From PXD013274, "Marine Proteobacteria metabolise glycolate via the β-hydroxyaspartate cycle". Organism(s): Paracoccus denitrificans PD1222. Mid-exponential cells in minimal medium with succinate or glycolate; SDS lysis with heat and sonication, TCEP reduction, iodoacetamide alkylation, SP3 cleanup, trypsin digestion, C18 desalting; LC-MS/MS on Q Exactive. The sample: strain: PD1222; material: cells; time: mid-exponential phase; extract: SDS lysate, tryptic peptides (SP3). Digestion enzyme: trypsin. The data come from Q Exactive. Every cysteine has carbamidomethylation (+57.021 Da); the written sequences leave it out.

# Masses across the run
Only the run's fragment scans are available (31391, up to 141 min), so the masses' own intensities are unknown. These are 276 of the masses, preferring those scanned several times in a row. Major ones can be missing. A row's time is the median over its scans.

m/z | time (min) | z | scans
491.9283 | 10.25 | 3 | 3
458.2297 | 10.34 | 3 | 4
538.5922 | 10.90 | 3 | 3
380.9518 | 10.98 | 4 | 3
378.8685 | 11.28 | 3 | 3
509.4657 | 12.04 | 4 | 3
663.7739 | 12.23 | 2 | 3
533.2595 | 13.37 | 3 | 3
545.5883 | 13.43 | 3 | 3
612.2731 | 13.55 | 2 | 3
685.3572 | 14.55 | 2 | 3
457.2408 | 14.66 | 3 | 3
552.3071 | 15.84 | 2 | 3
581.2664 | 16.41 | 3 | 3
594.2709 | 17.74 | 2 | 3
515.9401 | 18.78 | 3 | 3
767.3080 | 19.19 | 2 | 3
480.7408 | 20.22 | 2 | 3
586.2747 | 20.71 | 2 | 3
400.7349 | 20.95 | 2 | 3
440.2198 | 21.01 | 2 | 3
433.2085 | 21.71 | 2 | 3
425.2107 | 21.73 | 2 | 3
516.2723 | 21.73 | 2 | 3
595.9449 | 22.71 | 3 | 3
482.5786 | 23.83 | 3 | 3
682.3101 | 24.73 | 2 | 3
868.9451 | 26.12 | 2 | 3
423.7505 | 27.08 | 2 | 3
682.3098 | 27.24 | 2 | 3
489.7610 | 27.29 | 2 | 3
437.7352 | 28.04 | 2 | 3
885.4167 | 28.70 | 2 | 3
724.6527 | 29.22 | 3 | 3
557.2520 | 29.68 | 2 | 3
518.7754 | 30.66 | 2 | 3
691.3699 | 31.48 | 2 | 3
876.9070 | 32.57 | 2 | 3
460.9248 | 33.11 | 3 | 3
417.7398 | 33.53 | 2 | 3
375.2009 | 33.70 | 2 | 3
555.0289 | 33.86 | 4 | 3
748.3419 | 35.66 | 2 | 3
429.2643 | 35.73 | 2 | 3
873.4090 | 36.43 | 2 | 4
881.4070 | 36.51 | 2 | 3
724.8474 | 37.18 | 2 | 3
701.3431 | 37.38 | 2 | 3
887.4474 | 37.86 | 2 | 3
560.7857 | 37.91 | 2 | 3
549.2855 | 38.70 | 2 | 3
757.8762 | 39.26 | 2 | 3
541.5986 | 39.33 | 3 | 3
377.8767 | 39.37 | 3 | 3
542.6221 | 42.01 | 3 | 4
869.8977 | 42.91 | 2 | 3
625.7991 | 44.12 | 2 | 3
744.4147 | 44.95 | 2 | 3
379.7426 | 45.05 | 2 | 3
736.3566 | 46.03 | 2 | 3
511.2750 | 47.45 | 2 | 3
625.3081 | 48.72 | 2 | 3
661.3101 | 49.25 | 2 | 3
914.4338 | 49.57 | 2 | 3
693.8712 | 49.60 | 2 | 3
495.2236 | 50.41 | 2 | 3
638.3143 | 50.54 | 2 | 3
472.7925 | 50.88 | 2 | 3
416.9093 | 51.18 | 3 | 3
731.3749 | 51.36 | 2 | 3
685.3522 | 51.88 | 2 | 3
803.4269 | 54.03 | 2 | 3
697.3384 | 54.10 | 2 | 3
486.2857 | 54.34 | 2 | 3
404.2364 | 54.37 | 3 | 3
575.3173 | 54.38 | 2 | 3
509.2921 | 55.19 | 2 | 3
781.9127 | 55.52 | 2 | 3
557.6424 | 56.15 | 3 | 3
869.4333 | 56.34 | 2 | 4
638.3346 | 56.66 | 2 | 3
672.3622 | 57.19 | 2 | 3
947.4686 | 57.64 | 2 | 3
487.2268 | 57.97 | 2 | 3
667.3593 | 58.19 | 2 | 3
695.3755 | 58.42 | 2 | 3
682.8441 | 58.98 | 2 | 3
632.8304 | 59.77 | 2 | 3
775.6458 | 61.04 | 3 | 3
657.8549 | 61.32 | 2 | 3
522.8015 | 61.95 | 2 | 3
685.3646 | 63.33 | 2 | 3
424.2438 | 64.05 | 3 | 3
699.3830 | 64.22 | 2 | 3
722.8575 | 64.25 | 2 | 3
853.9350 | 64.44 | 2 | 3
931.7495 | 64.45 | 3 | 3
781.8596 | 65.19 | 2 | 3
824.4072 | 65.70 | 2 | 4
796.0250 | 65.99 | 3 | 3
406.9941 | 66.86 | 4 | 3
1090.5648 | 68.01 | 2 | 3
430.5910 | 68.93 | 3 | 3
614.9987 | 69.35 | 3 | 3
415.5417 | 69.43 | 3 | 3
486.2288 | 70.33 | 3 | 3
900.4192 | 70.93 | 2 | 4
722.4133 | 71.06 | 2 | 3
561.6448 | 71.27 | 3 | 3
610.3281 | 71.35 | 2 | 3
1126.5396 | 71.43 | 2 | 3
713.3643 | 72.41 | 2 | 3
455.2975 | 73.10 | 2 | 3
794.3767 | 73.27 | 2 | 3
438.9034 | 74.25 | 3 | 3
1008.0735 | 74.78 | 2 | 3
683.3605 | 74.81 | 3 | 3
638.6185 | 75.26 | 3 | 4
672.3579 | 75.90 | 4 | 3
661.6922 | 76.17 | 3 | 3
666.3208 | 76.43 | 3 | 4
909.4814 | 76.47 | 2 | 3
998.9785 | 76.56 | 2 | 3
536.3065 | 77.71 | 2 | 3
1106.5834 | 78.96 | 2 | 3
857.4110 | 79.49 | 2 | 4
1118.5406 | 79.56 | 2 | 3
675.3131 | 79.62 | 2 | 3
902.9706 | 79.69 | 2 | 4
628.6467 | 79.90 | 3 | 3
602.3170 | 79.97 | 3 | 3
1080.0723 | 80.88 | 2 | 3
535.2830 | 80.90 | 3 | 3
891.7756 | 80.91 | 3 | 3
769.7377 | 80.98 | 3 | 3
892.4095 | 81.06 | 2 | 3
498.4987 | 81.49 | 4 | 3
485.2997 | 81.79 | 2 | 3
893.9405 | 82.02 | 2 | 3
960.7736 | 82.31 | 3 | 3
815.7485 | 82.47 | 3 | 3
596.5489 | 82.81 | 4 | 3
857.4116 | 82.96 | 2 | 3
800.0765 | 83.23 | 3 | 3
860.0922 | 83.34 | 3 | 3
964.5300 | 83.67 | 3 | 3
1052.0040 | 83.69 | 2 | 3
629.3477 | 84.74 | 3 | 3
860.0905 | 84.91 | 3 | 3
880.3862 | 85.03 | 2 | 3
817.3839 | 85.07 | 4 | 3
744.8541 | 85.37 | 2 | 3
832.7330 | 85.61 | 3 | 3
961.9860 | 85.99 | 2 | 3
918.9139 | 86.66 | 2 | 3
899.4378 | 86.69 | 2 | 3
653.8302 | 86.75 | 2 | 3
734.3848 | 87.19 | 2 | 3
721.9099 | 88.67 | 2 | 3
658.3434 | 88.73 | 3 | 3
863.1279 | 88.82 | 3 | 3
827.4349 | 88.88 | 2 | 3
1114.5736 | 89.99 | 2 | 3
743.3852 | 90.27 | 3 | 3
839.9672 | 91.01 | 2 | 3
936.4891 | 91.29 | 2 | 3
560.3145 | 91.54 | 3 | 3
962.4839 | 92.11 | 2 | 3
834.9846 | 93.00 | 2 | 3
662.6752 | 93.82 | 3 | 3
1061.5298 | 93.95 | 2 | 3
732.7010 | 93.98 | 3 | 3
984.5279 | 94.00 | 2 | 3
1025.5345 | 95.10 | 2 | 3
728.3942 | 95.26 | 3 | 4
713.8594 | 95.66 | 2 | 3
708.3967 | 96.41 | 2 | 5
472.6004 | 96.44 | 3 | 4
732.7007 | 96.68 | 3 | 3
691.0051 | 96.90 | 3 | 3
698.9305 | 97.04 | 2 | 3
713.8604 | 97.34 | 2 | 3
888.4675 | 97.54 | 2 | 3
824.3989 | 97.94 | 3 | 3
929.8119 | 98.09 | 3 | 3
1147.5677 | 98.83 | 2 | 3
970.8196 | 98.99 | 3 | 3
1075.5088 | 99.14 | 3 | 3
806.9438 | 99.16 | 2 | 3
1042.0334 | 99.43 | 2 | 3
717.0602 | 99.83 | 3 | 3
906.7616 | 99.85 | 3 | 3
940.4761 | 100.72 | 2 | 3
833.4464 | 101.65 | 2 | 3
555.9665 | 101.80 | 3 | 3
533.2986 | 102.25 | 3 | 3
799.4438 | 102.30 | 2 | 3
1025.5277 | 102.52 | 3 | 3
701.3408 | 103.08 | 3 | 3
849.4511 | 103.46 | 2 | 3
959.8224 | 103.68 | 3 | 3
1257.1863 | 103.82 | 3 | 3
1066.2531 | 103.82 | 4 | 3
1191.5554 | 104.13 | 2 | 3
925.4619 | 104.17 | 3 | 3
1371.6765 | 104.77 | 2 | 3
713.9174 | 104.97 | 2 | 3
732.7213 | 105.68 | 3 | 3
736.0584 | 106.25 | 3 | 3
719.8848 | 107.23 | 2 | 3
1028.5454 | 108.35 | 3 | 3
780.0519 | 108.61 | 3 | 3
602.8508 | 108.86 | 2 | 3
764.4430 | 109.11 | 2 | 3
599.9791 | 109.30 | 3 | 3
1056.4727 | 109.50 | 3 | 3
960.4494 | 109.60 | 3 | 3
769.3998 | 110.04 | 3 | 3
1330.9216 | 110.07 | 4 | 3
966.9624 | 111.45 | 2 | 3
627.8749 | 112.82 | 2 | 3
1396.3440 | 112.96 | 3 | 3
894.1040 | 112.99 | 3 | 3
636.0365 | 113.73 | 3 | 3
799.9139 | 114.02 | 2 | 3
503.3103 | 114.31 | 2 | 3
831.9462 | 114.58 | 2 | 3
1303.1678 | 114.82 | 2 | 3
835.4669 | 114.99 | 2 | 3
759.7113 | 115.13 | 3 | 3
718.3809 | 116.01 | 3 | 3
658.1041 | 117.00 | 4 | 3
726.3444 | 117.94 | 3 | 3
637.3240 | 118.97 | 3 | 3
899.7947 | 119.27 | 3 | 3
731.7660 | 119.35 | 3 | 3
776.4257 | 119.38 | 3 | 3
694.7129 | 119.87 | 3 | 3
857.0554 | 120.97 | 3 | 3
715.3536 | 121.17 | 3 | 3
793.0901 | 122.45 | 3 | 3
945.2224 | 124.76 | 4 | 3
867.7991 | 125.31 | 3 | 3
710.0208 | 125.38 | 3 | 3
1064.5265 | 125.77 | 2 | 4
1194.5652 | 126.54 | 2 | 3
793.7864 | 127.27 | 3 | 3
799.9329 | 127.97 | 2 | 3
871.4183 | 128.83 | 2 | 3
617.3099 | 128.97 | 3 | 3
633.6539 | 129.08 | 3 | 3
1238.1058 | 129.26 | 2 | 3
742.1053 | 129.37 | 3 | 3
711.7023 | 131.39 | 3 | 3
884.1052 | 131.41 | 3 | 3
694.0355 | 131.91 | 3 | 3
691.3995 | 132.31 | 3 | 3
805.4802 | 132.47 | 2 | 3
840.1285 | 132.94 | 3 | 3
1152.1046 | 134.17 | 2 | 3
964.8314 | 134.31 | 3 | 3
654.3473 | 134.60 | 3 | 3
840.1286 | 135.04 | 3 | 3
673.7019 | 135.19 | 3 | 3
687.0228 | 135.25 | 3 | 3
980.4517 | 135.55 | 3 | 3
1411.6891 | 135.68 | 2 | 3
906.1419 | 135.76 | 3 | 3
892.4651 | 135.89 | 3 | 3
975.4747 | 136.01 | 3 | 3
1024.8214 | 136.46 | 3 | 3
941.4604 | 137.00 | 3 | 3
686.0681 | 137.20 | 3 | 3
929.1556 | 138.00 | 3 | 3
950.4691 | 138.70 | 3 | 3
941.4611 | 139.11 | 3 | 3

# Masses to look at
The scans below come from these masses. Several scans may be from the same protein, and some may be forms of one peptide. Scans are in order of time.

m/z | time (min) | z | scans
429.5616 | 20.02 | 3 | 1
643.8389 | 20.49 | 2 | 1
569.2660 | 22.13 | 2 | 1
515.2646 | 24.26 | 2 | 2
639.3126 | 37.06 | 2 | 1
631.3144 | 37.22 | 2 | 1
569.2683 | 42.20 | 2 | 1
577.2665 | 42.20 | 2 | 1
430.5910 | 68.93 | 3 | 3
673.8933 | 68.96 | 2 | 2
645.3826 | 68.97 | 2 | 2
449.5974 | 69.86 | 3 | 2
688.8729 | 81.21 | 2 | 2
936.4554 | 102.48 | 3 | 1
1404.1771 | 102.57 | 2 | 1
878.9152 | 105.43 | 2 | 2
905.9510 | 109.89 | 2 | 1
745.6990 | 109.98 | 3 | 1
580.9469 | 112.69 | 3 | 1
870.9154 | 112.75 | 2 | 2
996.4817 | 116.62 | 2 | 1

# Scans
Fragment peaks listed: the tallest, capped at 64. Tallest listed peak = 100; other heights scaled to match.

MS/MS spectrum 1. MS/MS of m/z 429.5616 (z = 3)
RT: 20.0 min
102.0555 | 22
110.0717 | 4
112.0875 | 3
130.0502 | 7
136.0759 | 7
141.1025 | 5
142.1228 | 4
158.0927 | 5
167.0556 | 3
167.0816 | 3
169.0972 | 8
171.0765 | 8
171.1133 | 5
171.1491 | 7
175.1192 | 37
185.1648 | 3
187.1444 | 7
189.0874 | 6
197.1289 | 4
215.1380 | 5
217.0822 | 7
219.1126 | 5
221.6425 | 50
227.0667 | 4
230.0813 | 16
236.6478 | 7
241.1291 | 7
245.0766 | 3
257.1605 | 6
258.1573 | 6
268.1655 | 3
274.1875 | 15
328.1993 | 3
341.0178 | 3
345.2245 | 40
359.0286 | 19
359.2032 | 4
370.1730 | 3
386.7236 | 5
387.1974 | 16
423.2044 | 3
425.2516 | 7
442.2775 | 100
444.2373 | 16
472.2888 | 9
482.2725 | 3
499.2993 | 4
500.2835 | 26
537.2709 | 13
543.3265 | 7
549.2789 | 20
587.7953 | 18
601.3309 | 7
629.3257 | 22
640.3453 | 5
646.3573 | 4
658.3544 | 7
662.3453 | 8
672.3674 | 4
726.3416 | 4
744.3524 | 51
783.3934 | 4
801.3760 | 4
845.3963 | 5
Explained peaks: y1 +R 175.1192, y2 +V 274.1875, y3 +A 345.2245, y4 +P 442.2775, y4^2+ 221.6425, y5 +T 543.3265, y6 +D 658.3544, b2 +TR 258.1573, b3 +E 387.1974, b4 +L 500.2835, b5 +E 629.3257, b6 +D 744.3524, b7 +T 845.3963, b7^2+ 423.2044, y1-NH3 158.0927, y2-NH3 257.1605, y3-NH3 328.1993, y4-NH3 425.2516, y6-H2O 640.3453, b2-NH3 241.1291, b3-NH3 370.1730, b4-H2O 482.2725, b6-H2O 726.3416, a3 359.2032, a4 472.2888, a5 601.3309, PA-CO internal 141.1025, PA internal 169.0972, AV internal 171.1133, DT-CO internal 189.0874, DT internal 217.0822, ED-H2O internal 227.0667, ED internal 245.0766, PAV internal 268.1655, immonium E 102.0555, immonium R-NH3 112.0875
Assignment: TRELEDTPAVR, 99%

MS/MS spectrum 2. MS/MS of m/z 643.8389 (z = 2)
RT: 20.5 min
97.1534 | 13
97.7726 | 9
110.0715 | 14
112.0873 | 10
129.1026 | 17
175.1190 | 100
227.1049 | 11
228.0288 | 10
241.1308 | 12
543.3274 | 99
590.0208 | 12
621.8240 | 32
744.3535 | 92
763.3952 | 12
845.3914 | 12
Same neutral mass as scan 1, in a different charge state and at about the same time. Recurring here: that scan's b6, b7, y1 and y5.
Explained peaks: y1 +R 175.1190, y5 543.3274, b6 744.3535, b7 +T 845.3914, b2-NH3 241.1308, immonium R-NH3 112.0873
Assignment: TRELEDTPAVR, 90%

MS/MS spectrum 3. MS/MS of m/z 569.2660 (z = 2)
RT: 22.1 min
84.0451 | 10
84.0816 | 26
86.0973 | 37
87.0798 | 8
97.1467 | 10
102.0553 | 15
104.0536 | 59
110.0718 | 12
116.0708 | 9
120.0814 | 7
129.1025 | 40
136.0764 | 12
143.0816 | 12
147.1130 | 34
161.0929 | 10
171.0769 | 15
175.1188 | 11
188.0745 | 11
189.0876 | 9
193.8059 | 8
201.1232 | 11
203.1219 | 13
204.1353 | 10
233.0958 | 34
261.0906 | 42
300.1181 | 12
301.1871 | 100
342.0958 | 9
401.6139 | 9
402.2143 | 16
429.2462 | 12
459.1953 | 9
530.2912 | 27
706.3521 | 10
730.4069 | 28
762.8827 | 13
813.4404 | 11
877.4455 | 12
Explained peaks: y1 +K 147.1130, y2 +G 204.1353, y3 +P 301.1871, y5 +GA 429.2462, y6 +T 530.2912, y8 +SL 730.4069, y9 +M[Oxidation] 877.4455, b2 +ME 261.0906, y1-H2O 129.1025, a2 233.0958, SL internal 201.1232, immonium E-H2O 84.0451, immonium K-NH3 84.0816, immonium L/I 86.0973, immonium E 102.0553, immonium M 104.0536
Assignment: MEM[Oxidation]SLTGAPGK, 99%

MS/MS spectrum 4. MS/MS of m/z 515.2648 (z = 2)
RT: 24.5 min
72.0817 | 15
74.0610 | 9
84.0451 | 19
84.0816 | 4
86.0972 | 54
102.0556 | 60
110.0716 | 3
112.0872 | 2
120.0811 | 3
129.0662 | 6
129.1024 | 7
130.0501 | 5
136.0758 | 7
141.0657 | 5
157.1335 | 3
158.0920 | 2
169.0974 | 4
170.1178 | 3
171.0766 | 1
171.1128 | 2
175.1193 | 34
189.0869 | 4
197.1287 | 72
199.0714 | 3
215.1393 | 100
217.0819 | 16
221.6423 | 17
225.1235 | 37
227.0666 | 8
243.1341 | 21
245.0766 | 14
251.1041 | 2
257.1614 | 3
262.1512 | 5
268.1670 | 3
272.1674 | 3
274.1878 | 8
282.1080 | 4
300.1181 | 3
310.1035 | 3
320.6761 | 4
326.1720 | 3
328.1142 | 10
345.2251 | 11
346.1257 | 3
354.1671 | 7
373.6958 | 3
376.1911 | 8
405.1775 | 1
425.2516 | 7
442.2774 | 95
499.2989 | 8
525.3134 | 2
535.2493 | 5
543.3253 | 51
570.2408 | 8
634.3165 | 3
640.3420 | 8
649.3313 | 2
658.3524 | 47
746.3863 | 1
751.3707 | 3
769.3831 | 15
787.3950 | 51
Against scan 1, this peptide measures about 257.15 Da lighter. The peaks in common include scan 1's y1, y2, y3, y4, y4^2+, y5 and y6. Shifted by that mass: scan 1's b4 to 243.1341 (b2 here).
Explained peaks: y1 +R 175.1193, y2 +V 274.1878, y3 +A 345.2251, y4 +P 442.2774, y4^2+ 221.6423, y5 +T 543.3253, y5^2+ 272.1674, y6 +D 658.3524, y7 +E 787.3950, b2 +EL 243.1341, y1-NH3 158.0920, y2-NH3 257.1614, y4-NH3 425.2516, y5-H2O 525.3134, y6-H2O 640.3420, y6-H2O^2+ 320.6761, y7-H2O 769.3831, b2-H2O 225.1235, b3-H2O 354.1671, b5-H2O 570.2408, a1 102.0556, a2 215.1393, PA internal 169.0974, AV internal 171.1128, DT-CO internal 189.0869, DT-H2O internal 199.0714, DT internal 217.0819, ED-H2O internal 227.0666, ED internal 245.0766, PAV internal 268.1670, EDT-H2O internal 328.1142, EDT internal 346.1257, immonium V 72.0817, immonium T 74.0610, immonium E-H2O 84.0451, immonium L/I 86.0972, immonium R-NH3 112.0872
Assignment: ELEDTPAVR, 99%

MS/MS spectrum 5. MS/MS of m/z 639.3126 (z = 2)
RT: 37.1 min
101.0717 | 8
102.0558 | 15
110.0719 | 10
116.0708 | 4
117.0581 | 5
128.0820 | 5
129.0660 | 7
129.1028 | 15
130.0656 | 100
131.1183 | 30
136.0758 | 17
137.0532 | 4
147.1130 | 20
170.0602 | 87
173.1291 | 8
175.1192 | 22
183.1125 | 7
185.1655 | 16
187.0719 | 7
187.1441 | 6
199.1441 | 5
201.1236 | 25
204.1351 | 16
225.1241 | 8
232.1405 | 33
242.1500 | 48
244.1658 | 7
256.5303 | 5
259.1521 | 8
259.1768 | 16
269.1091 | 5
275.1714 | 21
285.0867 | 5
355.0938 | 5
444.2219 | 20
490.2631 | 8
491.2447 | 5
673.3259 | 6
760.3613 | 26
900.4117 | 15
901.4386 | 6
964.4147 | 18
Explained peaks: y1 +R 175.1192, y2 +G 232.1405, y4 +PD 444.2219, y7 +GAT 673.3259, y8 +S 760.3613, y10 +GM[Oxidation] 964.4147, b2 +VT 201.1236, y10-CH4SO 900.4117, b2-H2O 183.1125, a2 173.1291
Assignment: VTIGM[Oxidation]SGATPDGR, 99%

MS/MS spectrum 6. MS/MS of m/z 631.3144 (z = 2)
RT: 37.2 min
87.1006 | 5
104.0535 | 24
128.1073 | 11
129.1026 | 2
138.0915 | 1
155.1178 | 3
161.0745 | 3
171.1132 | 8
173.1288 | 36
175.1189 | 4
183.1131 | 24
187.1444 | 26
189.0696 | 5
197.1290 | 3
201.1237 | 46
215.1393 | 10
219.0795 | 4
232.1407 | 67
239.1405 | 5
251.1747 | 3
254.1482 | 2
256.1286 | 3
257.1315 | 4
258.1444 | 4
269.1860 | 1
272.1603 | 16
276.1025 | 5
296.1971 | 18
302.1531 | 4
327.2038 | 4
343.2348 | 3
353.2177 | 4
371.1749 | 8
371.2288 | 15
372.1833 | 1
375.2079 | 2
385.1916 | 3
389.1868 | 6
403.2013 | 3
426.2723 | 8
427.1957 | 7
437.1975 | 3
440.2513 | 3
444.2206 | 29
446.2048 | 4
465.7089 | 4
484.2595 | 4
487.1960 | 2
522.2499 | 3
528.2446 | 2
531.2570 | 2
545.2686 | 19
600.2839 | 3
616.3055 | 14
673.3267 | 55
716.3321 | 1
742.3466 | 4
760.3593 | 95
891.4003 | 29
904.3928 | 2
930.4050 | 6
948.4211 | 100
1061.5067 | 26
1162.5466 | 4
Compared with scan 5, this peptide measures about 16.00 Da lighter. The peaks in common include that scan's b2, y1, y2, y4, y7 and y8. Shifted by that mass: scan 5's y10 to 948.4211.
Explained peaks: y1 +R 175.1189, y2 +G 232.1407, y4 +PD 444.2206, y5 +T 545.2686, y6 +A 616.3055, y7 +G 673.3267, y8 +S 760.3593, y9 +M 891.4003, y9^2+ 446.2048, y10 +G 948.4211, y11 +I 1061.5067, y11^2+ 531.2570, y12 +T 1162.5466, b2 +VT 201.1237, b4 +IG 371.2288, y4-NH3 427.1957, y5-NH3 528.2446, y8-H2O 742.3466, y9-H2O^2+ 437.1975, y10-H2O 930.4050, y10-H2O^2+ 465.7089, y11-H2O^2+ 522.2499, b2-H2O 183.1131, b3-H2O 296.1971, b4-H2O 353.2177, b5-H2O 484.2595, a2 173.1288, a4 343.2348, GM-CO internal 161.0745, IG internal 171.1132, TI-CO internal 187.1444, GM internal 189.0696, TI-H2O internal 197.1290, TI internal 215.1393, MS internal 219.0795, TIG-H2O internal 254.1482, TIG internal 272.1603, GMS internal 276.1025, IGM internal 302.1531, IGMS internal 389.1868, TIGM internal 403.2013, immonium M 104.0535
Assignment: VTIGMSGATPDGR, 99%

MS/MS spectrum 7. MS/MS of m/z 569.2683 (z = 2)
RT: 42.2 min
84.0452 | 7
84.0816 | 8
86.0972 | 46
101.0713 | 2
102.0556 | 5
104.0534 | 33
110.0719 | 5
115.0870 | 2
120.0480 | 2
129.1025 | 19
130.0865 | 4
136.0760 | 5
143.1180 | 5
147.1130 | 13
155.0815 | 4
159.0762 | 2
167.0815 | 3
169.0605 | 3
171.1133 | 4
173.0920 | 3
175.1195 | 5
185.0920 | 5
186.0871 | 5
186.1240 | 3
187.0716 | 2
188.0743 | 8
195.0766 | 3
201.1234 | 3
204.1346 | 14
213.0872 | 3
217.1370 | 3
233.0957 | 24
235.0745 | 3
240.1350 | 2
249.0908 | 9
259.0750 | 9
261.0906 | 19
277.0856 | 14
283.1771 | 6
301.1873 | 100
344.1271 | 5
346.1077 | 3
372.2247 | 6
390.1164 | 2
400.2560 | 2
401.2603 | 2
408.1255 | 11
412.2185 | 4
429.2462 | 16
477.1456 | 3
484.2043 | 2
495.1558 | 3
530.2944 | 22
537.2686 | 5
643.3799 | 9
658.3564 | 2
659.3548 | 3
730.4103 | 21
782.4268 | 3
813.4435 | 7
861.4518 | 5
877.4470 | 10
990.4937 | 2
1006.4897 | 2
Same precursor as scan 3, but 20 min later. A modification may sit on another residue here, which would move the fragments between the two sites. Shared peaks include that scan's y1, y2, y3, y5, y6 and y8.
Explained peaks: y1 +K 147.1130, y2 +G 204.1346, y3 +P 301.1873, y4 +A 372.2247, y5 +G 429.2462, y6 +T 530.2944, y7 +L 643.3799, y8 +S 730.4103, y9 +M 861.4518, y10 +E 990.4937, b2 +M[Oxidation]E 277.0856, b3 +M 408.1255, b4 +S 495.1558, y1-H2O 129.1025, y1-NH3 130.0865, y2-H2O 186.1240, y3-H2O 283.1771, y5-NH3 412.2185, b2-CH4SO 213.0872, b2-H2O 259.0750, b3-CH4SO 344.1271, b3-H2O 390.1164, b4-H2O 477.1456, a1 120.0480, a2 249.0908, p-CH4SO^2+ 537.2686, PG internal 155.0815, TG internal 159.0762, SL internal 201.1234, EM-CO internal 233.0957, EM internal 261.0906, immonium E-H2O 84.0452, immonium K-NH3 84.0816, immonium L/I 86.0972, immonium E 102.0556, immonium M 104.0534
Assignment: M[Oxidation]EMSLTGAPGK, 85% or MEM[Oxidation]SLTGAPGK, 15%

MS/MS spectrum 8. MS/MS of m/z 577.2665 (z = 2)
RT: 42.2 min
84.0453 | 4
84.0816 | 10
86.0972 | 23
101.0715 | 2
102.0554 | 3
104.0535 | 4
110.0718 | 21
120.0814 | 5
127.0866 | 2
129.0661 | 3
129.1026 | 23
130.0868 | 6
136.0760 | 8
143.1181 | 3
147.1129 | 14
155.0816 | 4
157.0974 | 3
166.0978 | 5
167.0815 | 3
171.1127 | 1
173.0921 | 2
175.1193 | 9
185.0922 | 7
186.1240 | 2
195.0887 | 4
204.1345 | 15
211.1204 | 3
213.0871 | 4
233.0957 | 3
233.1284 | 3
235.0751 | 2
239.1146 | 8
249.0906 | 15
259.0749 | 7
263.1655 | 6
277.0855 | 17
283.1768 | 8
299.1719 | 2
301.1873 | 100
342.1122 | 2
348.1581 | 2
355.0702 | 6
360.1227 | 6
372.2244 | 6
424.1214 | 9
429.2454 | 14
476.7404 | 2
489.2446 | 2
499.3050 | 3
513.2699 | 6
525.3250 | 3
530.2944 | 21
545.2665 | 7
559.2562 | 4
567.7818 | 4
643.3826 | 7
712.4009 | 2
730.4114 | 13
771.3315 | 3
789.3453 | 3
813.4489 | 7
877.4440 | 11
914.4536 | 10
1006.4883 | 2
Compared with scan 7, this peptide measures about 16.00 Da heavier. Shared peaks include that scan's y1, y2, y3, y4, y5, y6, y7 and y8. Moved by the same mass: scan 7's b3 to 424.1214, y9 to 877.4440, y10 to 1006.4883.
Explained peaks: y1 +K 147.1129, y2 +G 204.1345, y3 +P 301.1873, y4 +A 372.2244, y5 +G 429.2454, y6 +T 530.2944, y7 +L 643.3826, y8 +S 730.4114, y9 +M[Oxidation] 877.4440, y10 +E 1006.4883, b2 +M[Oxidation]E 277.0855, b3 +M[Oxidation] 424.1214, y1-H2O 129.1026, y1-NH3 130.0868, y2-H2O 186.1240, y3-H2O 283.1768, y6-NH3 513.2699, y8-H2O 712.4009, y9-CH4SO 813.4489, b2-CH4SO 213.0871, b2-H2O 259.0749, b3-CH4SO 360.1227, b8-CH4SO 789.3453, a2 249.0906, p-CH4SO^2+ 545.2665, GA-CO internal 101.0715, PG-CO internal 127.0866, GA internal 129.0661, PG internal 155.0816, M[Oxidation]S internal 235.0751, M[Oxidation]SL internal 348.1581, immonium E-H2O 84.0453, immonium K-NH3 84.0816, immonium L/I 86.0972, immonium E 102.0554, immonium M 104.0535
Assignment: M[Oxidation]EM[Oxidation]SLTGAPGK, 99%

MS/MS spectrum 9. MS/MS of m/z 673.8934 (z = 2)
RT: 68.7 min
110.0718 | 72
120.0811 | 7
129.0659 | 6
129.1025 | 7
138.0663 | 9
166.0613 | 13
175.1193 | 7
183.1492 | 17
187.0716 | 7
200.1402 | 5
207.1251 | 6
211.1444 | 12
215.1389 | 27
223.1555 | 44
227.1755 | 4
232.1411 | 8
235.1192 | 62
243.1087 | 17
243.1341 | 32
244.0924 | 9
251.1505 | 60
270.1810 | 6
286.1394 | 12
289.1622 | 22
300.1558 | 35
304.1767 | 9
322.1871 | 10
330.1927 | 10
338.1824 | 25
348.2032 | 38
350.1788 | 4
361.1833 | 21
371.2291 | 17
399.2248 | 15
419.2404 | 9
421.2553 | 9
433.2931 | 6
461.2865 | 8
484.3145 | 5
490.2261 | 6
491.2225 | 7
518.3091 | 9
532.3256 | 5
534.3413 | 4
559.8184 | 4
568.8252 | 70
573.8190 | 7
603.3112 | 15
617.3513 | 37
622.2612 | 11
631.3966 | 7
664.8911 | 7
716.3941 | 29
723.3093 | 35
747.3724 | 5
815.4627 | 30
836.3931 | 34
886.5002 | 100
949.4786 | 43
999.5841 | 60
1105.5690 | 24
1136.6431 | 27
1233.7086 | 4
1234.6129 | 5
Explained peaks: y2 +RG 232.1411, y3 +E 361.1833, y4 +E 490.2261, y5 +I 603.3112, y6 +I 716.3941, y7 +V 815.4627, y8 +A 886.5002, y9 +L 999.5841, y10 +H 1136.6431, y10^2+ 568.8252, y11^2+ +P 617.3513, b2 +IP 211.1444, b3 +H 348.2032, b4 +L 461.2865, b5 +A 532.3256, b6 +V 631.3966, y10-H2O^2+ 559.8184, b3-H2O 330.1927, a2 183.1492, a4 433.2931, p-H2O^2+ 664.8911, PH-CO internal 207.1251, IE-CO internal 215.1389, HL-CO internal 223.1555, II internal 227.1755, PH internal 235.1192, IE internal 243.1341, HL internal 251.1505, HLA internal 322.1871, PHLA internal 419.2404, HLAV internal 421.2553, PHLAV internal 518.3091, immonium H 110.0718
Assignment: IPHLAVIIEERG, 99%

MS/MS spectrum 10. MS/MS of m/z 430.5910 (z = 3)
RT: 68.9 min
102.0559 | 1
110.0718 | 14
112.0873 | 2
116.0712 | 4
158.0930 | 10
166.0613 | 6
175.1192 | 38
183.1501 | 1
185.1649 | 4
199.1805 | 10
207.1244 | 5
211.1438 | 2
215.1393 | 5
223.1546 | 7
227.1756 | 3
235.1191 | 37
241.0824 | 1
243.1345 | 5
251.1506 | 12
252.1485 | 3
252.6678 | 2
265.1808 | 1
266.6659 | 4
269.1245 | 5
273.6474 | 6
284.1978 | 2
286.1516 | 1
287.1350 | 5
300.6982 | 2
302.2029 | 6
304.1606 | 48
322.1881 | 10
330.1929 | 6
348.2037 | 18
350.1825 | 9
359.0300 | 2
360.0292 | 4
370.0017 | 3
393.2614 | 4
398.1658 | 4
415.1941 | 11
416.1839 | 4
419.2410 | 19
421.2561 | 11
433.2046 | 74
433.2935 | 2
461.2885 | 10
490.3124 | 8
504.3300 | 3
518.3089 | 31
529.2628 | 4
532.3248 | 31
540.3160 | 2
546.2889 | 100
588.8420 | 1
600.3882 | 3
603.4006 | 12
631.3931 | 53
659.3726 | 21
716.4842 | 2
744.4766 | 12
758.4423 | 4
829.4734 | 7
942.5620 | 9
Relative to scan 9, this peptide measures about 57.02 Da lighter. Recurring here: scan 9's b2, b3, b4, b5 and b6. Shifted by that mass: scan 9's y2 to 175.1192 (y1 here), y3 to 304.1606 (y2 here), y4 to 433.2046 (y3 here), y5 to 546.2889 (y4 here), y6 to 659.3726 (y5 here).
Explained peaks: y1 +R 175.1192, y2 +E 304.1606, y3 +E 433.2046, y4 +I 546.2889, y4^2+ 273.6474, y5 +I 659.3726, y5^2+ 330.1929, y6 +V 758.4423, y7 +A 829.4734, y8 +L 942.5620, y9^2+ +H 540.3160, y10^2+ +P 588.8420, b2 +IP 211.1438, b3 +H 348.2037, b4 +L 461.2885, b5 +A 532.3248, b5^2+ 266.6659, b6 +V 631.3931, b7 +I 744.4766, y1-NH3 158.0930, y2-H2O 286.1516, y2-NH3 287.1350, y3-H2O 415.1941, y4-NH3 529.2628, a2 183.1501, a4 433.2935, a5 504.3300, a6 603.4006, a7 716.4842, II-CO internal 199.1805, PH-CO internal 207.1244, IE-CO internal 215.1393, HL-CO internal 223.1546, II internal 227.1756, PH internal 235.1191, IE internal 243.1345, HL internal 251.1506, LAV internal 284.1978, HLA internal 322.1881, PHLA internal 419.2410, HLAV internal 421.2561, PHLAV internal 518.3089, immonium E 102.0559, immonium H 110.0718, immonium R-NH3 112.0873
Assignment: IPHLAVIIEER, 99%

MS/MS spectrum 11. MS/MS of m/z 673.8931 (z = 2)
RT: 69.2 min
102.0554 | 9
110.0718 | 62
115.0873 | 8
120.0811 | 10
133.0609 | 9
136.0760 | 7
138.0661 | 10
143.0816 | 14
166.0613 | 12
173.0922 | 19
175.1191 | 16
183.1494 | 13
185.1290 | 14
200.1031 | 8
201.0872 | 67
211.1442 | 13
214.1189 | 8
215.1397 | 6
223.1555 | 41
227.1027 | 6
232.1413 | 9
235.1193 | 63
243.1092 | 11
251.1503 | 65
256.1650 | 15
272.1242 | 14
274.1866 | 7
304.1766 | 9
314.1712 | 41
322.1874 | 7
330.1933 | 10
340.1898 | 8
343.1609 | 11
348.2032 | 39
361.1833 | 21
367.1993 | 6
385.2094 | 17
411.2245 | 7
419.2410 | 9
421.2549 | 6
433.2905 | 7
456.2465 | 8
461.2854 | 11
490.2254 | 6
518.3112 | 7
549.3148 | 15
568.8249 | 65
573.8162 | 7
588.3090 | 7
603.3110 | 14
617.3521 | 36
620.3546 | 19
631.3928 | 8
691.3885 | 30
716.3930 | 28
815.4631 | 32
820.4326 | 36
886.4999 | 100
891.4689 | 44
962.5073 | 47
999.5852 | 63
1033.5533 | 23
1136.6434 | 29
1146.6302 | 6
The same precursor as scan 9. Shared peaks include that scan's y5, y6, y7, y8, y9, y10, y10^2+ and y11^2+.
Explained peaks: y2 +RG 232.1413, y3 +E 361.1833, y4 +E 490.2254, y5 +I 603.3110, y6 +I 716.3930, y7 +V 815.4631, y8 +A 886.4999, y9 +L 999.5852, y10 +H 1136.6434, y10^2+ 568.8249, y11^2+ +P 617.3521, b2 +IP 211.1442, b3 +H 348.2032, b4 +L 461.2854, b6 +AV 631.3928, b3-H2O 330.1933, a2 183.1494, a4 433.2905, LA internal 185.1290, HL-CO internal 223.1555, PH internal 235.1193, HL internal 251.1503, HLA internal 322.1874, PHLA internal 419.2410, HLAV internal 421.2549, PHLAV internal 518.3112, immonium E 102.0554, immonium H 110.0718
Assignment: IPHLAVIIEERG, 99%
Likely also present: AELAAAEAAFQVR (2+), giving y1 175.1191, b2 201.0872, y2 274.1866, b3 314.1712, b4 385.2094, b5 456.2465, y4 549.3148, y5 620.3546, y6 691.3885, y7 820.4326, y8 891.4689, y9 962.5073, y11 1146.6302

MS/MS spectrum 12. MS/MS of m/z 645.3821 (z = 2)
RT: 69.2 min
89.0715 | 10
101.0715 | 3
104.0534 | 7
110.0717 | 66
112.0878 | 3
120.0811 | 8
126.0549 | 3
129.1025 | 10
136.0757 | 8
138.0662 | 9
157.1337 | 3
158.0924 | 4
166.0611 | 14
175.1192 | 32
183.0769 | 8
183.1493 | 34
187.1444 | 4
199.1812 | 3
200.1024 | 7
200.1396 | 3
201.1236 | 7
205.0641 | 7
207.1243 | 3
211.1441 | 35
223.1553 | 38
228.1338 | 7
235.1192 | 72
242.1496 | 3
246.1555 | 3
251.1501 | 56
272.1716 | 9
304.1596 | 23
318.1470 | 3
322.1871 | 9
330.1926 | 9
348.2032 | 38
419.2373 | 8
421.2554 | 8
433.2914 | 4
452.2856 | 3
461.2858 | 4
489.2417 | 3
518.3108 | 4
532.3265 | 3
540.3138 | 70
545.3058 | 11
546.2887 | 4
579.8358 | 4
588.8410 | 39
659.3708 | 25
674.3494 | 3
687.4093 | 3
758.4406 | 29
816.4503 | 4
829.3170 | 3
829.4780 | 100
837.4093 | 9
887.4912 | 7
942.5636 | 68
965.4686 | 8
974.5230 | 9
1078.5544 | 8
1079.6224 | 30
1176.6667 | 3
Same neutral mass as scan 10, in a different charge state and at about the same time. Recurring here: scan 10's y4, y5, y5^2+, y6, y7, y8, y9^2+ and y10^2+.
Explained peaks: y1 +R 175.1192, y2 +E 304.1596, y4 +IE 546.2887, y5 +I 659.3708, y5^2+ 330.1926, y6 +V 758.4406, y7 +A 829.4780, y8 +L 942.5636, y9 +H 1079.6224, y9^2+ 540.3138, y10 +P 1176.6667, y10^2+ 588.8410, b2 +IP 211.1441, b3 +H 348.2032, b4 +L 461.2858, b5 +A 532.3265, y1-NH3 158.0924, y10-H2O^2+ 579.8358, a2 183.1493, a4 433.2914, PH-CO internal 207.1243, HL-CO internal 223.1553, PH internal 235.1192, HL internal 251.1501, HLA internal 322.1871, PHLA internal 419.2373, HLAV internal 421.2554, PHLAV internal 518.3108, immonium H 110.0717, immonium R-NH3 112.0878
Assignment: IPHLAVIIEER, 99%

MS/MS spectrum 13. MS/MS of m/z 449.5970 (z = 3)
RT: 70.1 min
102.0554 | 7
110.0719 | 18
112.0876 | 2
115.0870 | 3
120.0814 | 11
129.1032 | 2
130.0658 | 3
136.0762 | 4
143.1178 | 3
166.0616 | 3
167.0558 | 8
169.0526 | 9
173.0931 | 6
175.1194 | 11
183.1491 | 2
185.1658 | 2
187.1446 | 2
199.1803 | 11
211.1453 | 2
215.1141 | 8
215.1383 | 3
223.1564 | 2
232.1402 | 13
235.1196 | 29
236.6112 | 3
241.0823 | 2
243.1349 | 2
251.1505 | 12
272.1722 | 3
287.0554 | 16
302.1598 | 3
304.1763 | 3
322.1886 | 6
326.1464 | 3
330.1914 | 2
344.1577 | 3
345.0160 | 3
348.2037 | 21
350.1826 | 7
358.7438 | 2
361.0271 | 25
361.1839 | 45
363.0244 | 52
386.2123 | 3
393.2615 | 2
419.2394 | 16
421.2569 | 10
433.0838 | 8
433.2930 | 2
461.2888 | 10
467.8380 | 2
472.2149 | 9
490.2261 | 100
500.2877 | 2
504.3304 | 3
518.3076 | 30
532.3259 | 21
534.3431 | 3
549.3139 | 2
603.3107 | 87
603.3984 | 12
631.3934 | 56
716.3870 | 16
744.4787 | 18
The same neutral mass as scan 11, at another charge. The peaks in common include that scan's b2, b3, b4, b6, y2, y3, y4 and y5.
Explained peaks: y2 +RG 232.1402, y3 +E 361.1839, y4 +E 490.2261, y5 +I 603.3107, y5^2+ 302.1598, b2 +IP 211.1453, b3 +H 348.2037, b4 +L 461.2888, b5 +A 532.3259, b6 +V 631.3934, b7 +I 744.4787, y2-NH3 215.1141, y3-NH3 344.1577, y4-H2O 472.2149, y4-H2O^2+ 236.6112, b3-H2O 330.1914, a2 183.1491, a4 433.2930, a5 504.3304, a6 603.3984, IE-CO internal 215.1383, HL-CO internal 223.1564, PH internal 235.1196, IE internal 243.1349, HL internal 251.1505, HLA internal 322.1886, PHLA internal 419.2394, HLAV internal 421.2569, PHLAV internal 518.3076, immonium E 102.0554, immonium H 110.0719, immonium R-NH3 112.0876
Assignment: IPHLAVIIEERG, 99%

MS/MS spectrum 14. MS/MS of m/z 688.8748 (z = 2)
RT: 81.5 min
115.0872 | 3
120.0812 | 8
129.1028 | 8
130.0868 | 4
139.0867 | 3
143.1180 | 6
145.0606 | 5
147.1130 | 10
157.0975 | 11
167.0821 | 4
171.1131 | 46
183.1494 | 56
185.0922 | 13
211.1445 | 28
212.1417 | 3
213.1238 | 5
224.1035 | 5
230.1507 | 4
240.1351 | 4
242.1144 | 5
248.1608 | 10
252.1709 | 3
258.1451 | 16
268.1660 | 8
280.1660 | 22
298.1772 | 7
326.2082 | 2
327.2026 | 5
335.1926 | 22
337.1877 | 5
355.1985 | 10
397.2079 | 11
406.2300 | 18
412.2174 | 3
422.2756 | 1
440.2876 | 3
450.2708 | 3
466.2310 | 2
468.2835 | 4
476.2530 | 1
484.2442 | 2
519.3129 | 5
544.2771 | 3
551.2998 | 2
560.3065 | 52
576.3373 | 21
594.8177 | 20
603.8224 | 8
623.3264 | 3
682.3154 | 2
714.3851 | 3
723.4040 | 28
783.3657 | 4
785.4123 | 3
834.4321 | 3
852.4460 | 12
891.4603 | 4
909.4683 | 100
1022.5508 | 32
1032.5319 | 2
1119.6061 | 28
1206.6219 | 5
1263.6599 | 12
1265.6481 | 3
Explained peaks: y1 +K 147.1130, y2 +T 248.1608, y3 +S 335.1926, y4 +A 406.2300, y5 +L 519.3129, y6 +G 576.3373, y7 +F 723.4040, y8 +E 852.4460, y9 +G 909.4683, y10 +L 1022.5508, y11 +P 1119.6061, y11^2+ 560.3065, y12^2+ +S 603.8224, y13 +G 1263.6599, b2 +IG 171.1131, b3 +S 258.1451, b4 +P 355.1985, b5 +L 468.2835, y1-H2O 129.1028, y1-NH3 130.0868, y8-H2O 834.4321, y9-H2O 891.4603, y11-H2O^2+ 551.2998, y12-H2O^2+ 594.8177, y13-H2O^2+ 623.3264, b3-H2O 240.1351, b4-H2O 337.1877, b5-H2O 450.2708, a2 143.1180, a3 230.1507, a4 327.2026, a5 440.2876, GS internal 145.0606, SP-CO internal 157.0975, SP-H2O internal 167.0821, PL-CO internal 183.1494, SP internal 185.0922, PL internal 211.1445, GSP-H2O internal 224.1035, GSP internal 242.1144, PLG internal 268.1660, SPL-H2O internal 280.1660, SPL internal 298.1772, PLGE internal 397.2079, PLGEF internal 544.2771, immonium F 120.0812
Assignment: IGSPLGEFGLASTK, 99%

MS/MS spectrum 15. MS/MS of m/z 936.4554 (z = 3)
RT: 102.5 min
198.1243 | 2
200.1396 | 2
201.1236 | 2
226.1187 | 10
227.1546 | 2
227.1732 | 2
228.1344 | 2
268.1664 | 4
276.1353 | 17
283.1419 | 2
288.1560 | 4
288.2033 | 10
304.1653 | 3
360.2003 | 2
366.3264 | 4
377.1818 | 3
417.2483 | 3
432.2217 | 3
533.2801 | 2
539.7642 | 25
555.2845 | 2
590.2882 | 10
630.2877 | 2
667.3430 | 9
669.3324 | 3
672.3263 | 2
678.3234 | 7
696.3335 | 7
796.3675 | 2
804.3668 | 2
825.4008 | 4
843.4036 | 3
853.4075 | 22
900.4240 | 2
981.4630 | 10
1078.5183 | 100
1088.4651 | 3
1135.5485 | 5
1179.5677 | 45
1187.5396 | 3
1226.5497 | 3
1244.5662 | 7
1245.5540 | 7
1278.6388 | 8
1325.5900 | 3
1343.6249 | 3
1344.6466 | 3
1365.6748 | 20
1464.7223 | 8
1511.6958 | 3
Explained peaks: y2 +LR 288.2033, y3 +E 417.2483, y5 +SY 667.3430, y7 +GE 853.4075, y8 +Q 981.4630, y9 +P 1078.5183, y9^2+ 539.7642, y10 +T 1179.5677, y10^2+ 590.2882, y11 +V 1278.6388, y12 +S 1365.6748, y13 +V 1464.7223, b3 +GVF 304.1653, b4 +Q 432.2217, b5 +T 533.2801, b6 +Y 696.3335, b7 +F 843.4036, b8 +G 900.4240, b11 +GTE 1187.5396, b12 +G 1244.5662, b13 +V 1343.6249, b6-H2O 678.3234, b7-H2O 825.4008, b12-H2O 1226.5497, b15-H2O 1511.6958, PQ-CO internal 198.1243, VT internal 201.1236, PQ internal 226.1187, FQ internal 276.1353, PQG internal 283.1419, SVT internal 288.1560, FQT internal 377.1818
Assignment: GVFQTYFGGTEGVVSVTPQGESYELR, 99%

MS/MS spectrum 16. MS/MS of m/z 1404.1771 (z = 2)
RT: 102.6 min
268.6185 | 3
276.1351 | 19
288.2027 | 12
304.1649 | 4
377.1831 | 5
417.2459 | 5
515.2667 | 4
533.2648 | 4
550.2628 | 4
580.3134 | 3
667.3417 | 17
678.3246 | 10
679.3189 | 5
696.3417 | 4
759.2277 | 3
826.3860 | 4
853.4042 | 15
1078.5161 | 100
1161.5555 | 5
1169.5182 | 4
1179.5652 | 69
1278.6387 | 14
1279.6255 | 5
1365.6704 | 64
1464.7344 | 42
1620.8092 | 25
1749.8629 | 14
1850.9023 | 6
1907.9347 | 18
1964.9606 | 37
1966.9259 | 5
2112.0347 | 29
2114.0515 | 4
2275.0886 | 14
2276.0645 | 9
The same neutral mass as scan 15, in a different charge state and at about the same time. The peaks in common include that scan's y3, y5, y7, y9, y10, y11, y12 and y13.
Explained peaks: y2 +LR 288.2027, y3 +E 417.2459, y4 +Y 580.3134, y5 +S 667.3417, y7 +GE 853.4042, y9 +PQ 1078.5161, y10 +T 1179.5652, y11 +V 1278.6387, y12 +S 1365.6704, y13 +V 1464.7344, y15 +GV 1620.8092, y16 +E 1749.8629, y17 +T 1850.9023, y18 +G 1907.9347, y19 +G 1964.9606, y20 +F 2112.0347, y21 +Y 2275.0886, b3 +GVF 304.1649, b5 +QT 533.2648, b6 +Y 696.3417, y10-H2O 1161.5555, b5-H2O 515.2667, b6-H2O 678.3246, b7-NH3 826.3860, b11-H2O 1169.5182, FQ internal 276.1351, FQT internal 377.1831
Assignment: GVFQTYFGGTEGVVSVTPQGESYELR, 99%

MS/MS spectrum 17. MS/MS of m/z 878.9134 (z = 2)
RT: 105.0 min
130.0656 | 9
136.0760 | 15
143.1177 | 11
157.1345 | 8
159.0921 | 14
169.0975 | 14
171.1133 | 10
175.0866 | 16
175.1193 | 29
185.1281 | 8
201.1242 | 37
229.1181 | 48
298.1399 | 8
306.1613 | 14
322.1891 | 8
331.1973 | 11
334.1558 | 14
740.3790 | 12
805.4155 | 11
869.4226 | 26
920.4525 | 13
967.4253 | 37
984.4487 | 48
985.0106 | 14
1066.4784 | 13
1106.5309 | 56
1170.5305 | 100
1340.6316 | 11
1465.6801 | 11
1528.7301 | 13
Explained peaks: y1 +R 175.1193, y2 +F 322.1891, y6 740.3790, y7 +E 869.4226, y8 +D 984.4487, y9 +W 1170.5305, y11 +GI 1340.6316, y13 +ST 1528.7301, b2 +VE 229.1181, y8-CH4SO 920.4525, y8-NH3 967.4253, y9-CH4SO 1106.5309, b3-H2O 298.1399, a2 201.1242, GI-CO internal 143.1177, AL-CO internal 157.1345, GI internal 171.1133, AL internal 185.1281, immonium W 159.0921
Assignment: VESTGIWDEALM[Oxidation]SFR, 99%

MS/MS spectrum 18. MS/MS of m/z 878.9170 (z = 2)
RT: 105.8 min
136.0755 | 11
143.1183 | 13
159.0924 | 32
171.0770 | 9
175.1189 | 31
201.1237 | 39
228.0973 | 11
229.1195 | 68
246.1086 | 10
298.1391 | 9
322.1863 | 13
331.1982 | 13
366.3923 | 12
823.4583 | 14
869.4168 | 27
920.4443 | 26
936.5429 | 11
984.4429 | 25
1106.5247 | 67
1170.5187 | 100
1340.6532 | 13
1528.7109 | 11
Same precursor as scan 17. The peaks in common include scan 17's b2, y1, y2, y7, y8, y9 and y13.
Explained peaks: y1 +R 175.1189, y2 +F 322.1863, y7 869.4168, y8 +D 984.4429, y9 +W 1170.5187, y13 1528.7109, b2 +VE 229.1195, y8-CH4SO 920.4443, y9-CH4SO 1106.5247, b3-H2O 298.1391, a2 201.1237, STG-H2O internal 228.0973, STG internal 246.1086, immonium W 159.0924
Assignment: VESTGIWDEALM[Oxidation]SFR, 99%

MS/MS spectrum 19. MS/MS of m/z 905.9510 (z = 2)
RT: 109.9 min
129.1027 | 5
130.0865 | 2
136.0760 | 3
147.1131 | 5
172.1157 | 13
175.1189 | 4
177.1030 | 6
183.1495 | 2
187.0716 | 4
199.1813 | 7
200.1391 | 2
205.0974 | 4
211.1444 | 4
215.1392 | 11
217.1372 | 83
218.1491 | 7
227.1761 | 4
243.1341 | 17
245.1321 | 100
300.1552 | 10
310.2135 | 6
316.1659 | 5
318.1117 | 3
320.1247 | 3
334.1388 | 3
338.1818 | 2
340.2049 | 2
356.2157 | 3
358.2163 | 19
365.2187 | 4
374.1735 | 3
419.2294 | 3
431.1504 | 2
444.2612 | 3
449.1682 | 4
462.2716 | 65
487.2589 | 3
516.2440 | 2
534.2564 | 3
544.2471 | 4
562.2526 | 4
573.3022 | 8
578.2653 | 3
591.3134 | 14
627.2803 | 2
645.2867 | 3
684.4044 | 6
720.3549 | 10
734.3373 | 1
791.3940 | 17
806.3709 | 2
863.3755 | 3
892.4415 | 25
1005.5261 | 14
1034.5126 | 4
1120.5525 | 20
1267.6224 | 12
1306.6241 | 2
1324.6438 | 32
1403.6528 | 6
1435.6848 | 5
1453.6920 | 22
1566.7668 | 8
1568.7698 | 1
Explained peaks: y1 +K 147.1131, y2 +A 218.1491, y3 +F 365.2187, y4 +P 462.2716, y5 +E 591.3134, y6 +E 720.3549, y7 +A 791.3940, y8 +T 892.4415, y9 +L 1005.5261, y10 +D 1120.5525, y11 +F 1267.6224, y12 +G 1324.6438, y13 +E 1453.6920, y14 +I 1566.7668, b2 +ML 245.1321, b3 +I 358.2163, b4 +E 487.2589, b7 +GFD 806.3709, y1-H2O 129.1027, y1-NH3 130.0865, y2-H2O 200.1391, y4-H2O 444.2612, y5-H2O 573.3022, y12-H2O 1306.6241, y13-H2O 1435.6848, b3-H2O 340.2049, a2 217.1372, GF-CO internal 177.1030, EG internal 187.0716, LI-CO internal 199.1813, GF internal 205.0974, LT internal 215.1392, LI internal 227.1761, IE internal 243.1341, IEG internal 300.1552, PFA internal 316.1659, GFD internal 320.1247, EGF internal 334.1388, LIE internal 356.2157, EPF internal 374.1735, EGFD internal 449.1682
Assignment: MLIEGFDLTAEEPFAK, 99%

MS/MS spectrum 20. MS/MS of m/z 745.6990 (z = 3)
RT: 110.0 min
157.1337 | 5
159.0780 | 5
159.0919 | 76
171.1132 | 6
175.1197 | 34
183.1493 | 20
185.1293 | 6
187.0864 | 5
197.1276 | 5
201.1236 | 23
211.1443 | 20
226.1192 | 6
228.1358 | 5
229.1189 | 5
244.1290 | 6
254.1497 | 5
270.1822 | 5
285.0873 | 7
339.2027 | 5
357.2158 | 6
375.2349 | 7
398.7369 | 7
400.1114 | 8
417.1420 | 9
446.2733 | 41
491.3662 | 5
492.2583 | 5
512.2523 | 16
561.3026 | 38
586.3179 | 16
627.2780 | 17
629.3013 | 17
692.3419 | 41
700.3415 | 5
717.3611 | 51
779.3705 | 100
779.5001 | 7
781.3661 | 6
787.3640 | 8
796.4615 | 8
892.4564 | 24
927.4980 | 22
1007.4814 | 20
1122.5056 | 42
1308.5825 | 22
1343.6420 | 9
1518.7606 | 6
Explained peaks: y1 +R 175.1197, y3 +TV 375.2349, y4 +A 446.2733, y5 +D 561.3026, y6 +M 692.3419, y7 +S 779.3705, y8 +L 892.4564, y9 +D 1007.4814, y10 +D 1122.5056, y11 +W 1308.5825, b2 +DK 244.1290, b3 +L 357.2158, b6 +SAA 586.3179, b7 +M 717.3611, b9 +PL 927.4980, b12 +WDD 1343.6420, b2-H2O 226.1192, b3-H2O 339.2027, b7-NH3 700.3415, SA internal 159.0780, PL-CO internal 183.1493, LS internal 201.1236, PL internal 211.1443, DL internal 229.1189, WDD internal 417.1420, PLWD internal 512.2523, PLWDD internal 627.2780, immonium W 159.0919
Assignment: DKLSAAMPLWDDLSMDATVR, 99%

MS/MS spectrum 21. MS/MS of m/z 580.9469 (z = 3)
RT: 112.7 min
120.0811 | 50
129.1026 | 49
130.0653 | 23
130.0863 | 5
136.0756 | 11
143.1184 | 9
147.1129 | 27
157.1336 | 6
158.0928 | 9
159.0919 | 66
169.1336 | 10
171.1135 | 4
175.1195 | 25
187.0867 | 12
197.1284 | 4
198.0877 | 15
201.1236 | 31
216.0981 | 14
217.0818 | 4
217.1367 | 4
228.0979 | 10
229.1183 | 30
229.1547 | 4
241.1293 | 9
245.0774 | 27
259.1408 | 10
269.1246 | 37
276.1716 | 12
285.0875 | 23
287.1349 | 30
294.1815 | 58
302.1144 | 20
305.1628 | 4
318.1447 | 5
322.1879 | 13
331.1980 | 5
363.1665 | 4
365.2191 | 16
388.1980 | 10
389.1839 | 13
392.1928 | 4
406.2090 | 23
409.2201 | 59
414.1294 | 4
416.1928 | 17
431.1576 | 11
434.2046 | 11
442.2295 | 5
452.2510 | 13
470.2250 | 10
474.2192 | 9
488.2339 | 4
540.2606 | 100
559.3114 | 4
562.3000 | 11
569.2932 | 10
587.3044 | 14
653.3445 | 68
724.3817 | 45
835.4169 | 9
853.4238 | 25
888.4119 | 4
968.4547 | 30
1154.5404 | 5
Against scan 17, this peptide measures about 15.99 Da lighter. Recurring here: that scan's b2, y1 and y2. Shifted by that mass: that scan's y6 to 724.3817, y7 to 853.4238, y8 to 968.4547, y9 to 1154.5404.
Explained peaks: y1 +R 175.1195, y2 +F 322.1879, y3 +S 409.2201, y4 +M 540.2606, y5 +L 653.3445, y6 +A 724.3817, y7 +E 853.4238, y8 +D 968.4547, y9 +W 1154.5404, b2 +VE 229.1183, b5 +STG 474.2192, b6 +I 587.3044, b8 +WD 888.4119, y1-NH3 158.0928, y2-NH3 305.1628, y3-NH3 392.1928, y7-H2O 835.4169, b6-H2O 569.2932, a2 201.1236, a6 559.3114, GI-CO internal 143.1184, GI internal 171.1135, ES internal 217.0818, DE internal 245.0774, WD internal 302.1144, WDE internal 431.1576, immonium F 120.0811, immonium W 159.0919
Assignment: VESTGIWDEALMSFR, 99%

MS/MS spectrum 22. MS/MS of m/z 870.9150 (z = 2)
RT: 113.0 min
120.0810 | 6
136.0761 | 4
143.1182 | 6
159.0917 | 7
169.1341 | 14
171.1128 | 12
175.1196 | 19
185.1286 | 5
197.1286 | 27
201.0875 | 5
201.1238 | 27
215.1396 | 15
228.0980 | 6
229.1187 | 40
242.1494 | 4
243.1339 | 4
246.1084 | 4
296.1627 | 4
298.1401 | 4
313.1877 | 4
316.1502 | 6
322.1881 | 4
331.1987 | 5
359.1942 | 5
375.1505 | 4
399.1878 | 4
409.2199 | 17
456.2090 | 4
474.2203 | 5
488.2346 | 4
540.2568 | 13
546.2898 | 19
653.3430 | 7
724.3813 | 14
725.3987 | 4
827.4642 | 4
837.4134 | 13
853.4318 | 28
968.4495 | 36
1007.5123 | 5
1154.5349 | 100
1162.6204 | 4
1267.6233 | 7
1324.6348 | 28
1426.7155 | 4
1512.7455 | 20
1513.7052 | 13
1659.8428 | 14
The same neutral mass as scan 21, at another charge and at about the same time. Recurring here: that scan's y2, y3, y4, y5, y6, y7, y8 and y9.
Explained peaks: y1 +R 175.1196, y2 +F 322.1881, y3 +S 409.2199, y4 +M 540.2568, y5 +L 653.3430, y6 +A 724.3813, y7 +E 853.4318, y8 +D 968.4495, y9 +W 1154.5349, y10 +I 1267.6233, y11 +G 1324.6348, b2 +VE 229.1187, b3 +S 316.1502, b5 +TG 474.2203, b3-H2O 298.1401, b4-H2O 399.1878, b5-H2O 456.2090, a2 201.1238, GI-CO internal 143.1182, GI internal 171.1128, AL internal 185.1286, EA internal 201.0875, STG-H2O internal 228.0980, STG internal 246.1084, STGI internal 359.1942, ESTG internal 375.1505, immonium F 120.0810, immonium W 159.0917
Assignment: VESTGIWDEALMSFR, 99%

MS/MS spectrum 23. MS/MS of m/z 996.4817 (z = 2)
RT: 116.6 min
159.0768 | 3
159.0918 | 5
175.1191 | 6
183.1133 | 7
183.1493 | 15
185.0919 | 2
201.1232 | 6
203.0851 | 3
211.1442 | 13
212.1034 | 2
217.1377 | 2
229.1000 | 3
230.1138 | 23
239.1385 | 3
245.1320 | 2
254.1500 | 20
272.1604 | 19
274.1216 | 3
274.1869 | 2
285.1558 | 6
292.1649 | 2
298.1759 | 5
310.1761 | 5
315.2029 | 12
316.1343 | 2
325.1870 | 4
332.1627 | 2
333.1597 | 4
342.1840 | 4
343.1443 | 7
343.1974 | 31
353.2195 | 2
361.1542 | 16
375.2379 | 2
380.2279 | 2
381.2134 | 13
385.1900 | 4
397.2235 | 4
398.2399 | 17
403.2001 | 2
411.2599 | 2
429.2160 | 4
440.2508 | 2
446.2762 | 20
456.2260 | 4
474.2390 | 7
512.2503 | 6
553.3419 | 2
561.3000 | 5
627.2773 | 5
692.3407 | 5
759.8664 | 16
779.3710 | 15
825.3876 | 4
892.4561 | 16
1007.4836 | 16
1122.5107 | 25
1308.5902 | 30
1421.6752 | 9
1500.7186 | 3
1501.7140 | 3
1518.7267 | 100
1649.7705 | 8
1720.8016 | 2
Relative to scan 20, this peptide measures about 243.13 Da lighter. The peaks in common include scan 20's y4, y5, y6, y7, y8, y9, y10 and y11. Moved by the same mass: scan 20's b6 to 343.1974 (b4 here), b7 to 474.2390 (b5 here).
Explained peaks: y1 +R 175.1191, y2 +V 274.1869, y3 +T 375.2379, y4 +A 446.2762, y5 +D 561.3000, y6 +M 692.3407, y7 +S 779.3710, y8 +L 892.4561, y9 +D 1007.4836, y10 +D 1122.5107, y11 +W 1308.5902, y12 +L 1421.6752, y13 +P 1518.7267, y13^2+ 759.8664, y14 +M 1649.7705, y14^2+ 825.3876, y15 +A 1720.8016, b2 +LS 201.1232, b3 +A 272.1604, b4 +A 343.1974, b5 +M 474.2390, y13-H2O 1500.7186, y13-NH3 1501.7140, b2-H2O 183.1133, b3-H2O 254.1500, b4-H2O 325.1870, b5-H2O 456.2260, a4 315.2029, SA internal 159.0768, PL-CO internal 183.1493, AM internal 203.0851, PL internal 211.1442, SAA-H2O internal 212.1034, MP internal 229.1000, SAA internal 230.1138, AAM internal 274.1216, LSM internal 332.1627, MPL internal 342.1840, SAAM internal 361.1542, PLW internal 397.2235, PLWD internal 512.2503, PLWDD internal 627.2773, immonium W 159.0918
Assignment: LSAAMPLWDDLSMDATVR, 99%

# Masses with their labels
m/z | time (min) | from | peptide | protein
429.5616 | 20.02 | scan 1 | TRELEDTPAVR | rpmD
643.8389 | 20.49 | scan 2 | TRELEDTPAVR | rpmD
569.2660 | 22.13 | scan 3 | MEM[Oxidation]SLTGAPGK | DUF2125 domain-containing protein (A1BAP1)
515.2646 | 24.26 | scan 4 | ELEDTPAVR | rpmD
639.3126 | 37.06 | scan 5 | VTIGM[Oxidation]SGATPDGR | DUF2125 domain-containing protein (A1BAP1)
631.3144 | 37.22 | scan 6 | VTIGMSGATPDGR | DUF2125 domain-containing protein (A1BAP1)
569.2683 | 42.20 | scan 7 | M[Oxidation]EMSLTGAPGK (site uncertain) | DUF2125 domain-containing protein (A1BAP1)
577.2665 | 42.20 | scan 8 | M[Oxidation]EM[Oxidation]SLTGAPGK | DUF2125 domain-containing protein (A1BAP1)
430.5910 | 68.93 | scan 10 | IPHLAVIIEER | rpmD
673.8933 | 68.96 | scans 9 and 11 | IPHLAVIIEERG | rpmD
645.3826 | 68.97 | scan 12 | IPHLAVIIEER | rpmD
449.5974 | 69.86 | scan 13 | IPHLAVIIEERG | rpmD
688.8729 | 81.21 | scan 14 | IGSPLGEFGLASTK | DUF2125 domain-containing protein (A1BAP1)
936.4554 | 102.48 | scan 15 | GVFQTYFGGTEGVVSVTPQGESYELR | DUF2125 domain-containing protein (A1BAP1)
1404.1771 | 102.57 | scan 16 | GVFQTYFGGTEGVVSVTPQGESYELR | DUF2125 domain-containing protein (A1BAP1)
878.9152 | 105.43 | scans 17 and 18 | VESTGIWDEALM[Oxidation]SFR | DUF2125 domain-containing protein (A1BAP1)
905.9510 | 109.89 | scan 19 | MLIEGFDLTAEEPFAK | DUF2125 domain-containing protein (A1BAP1)
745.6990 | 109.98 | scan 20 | DKLSAAMPLWDDLSMDATVR | DUF2125 domain-containing protein (A1BAP1)
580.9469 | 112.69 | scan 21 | VESTGIWDEALMSFR | DUF2125 domain-containing protein (A1BAP1)
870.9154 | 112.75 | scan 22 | VESTGIWDEALMSFR | DUF2125 domain-containing protein (A1BAP1)
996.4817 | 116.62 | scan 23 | LSAAMPLWDDLSMDATVR | DUF2125 domain-containing protein (A1BAP1)

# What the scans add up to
- Scans 1, 2, 4, 9, 10, 11, 12 and 13: 4 peptides of Large ribosomal subunit protein uL30 (rpmD, A1B045). These scans cover residues 35-45 and 51-62 of its 62 residues.
- Scans 3, 5, 6, 7, 8, 14, 15, 16, 17, 18, 19, 20, 21, 22 and 23: 8 peptides of DUF2125 domain-containing protein (Pden_4521, A1BAP1). These scans cover residues 34-59, 119-133, 181-191, 269-288, 292-318 and 364-379 of its 500 residues.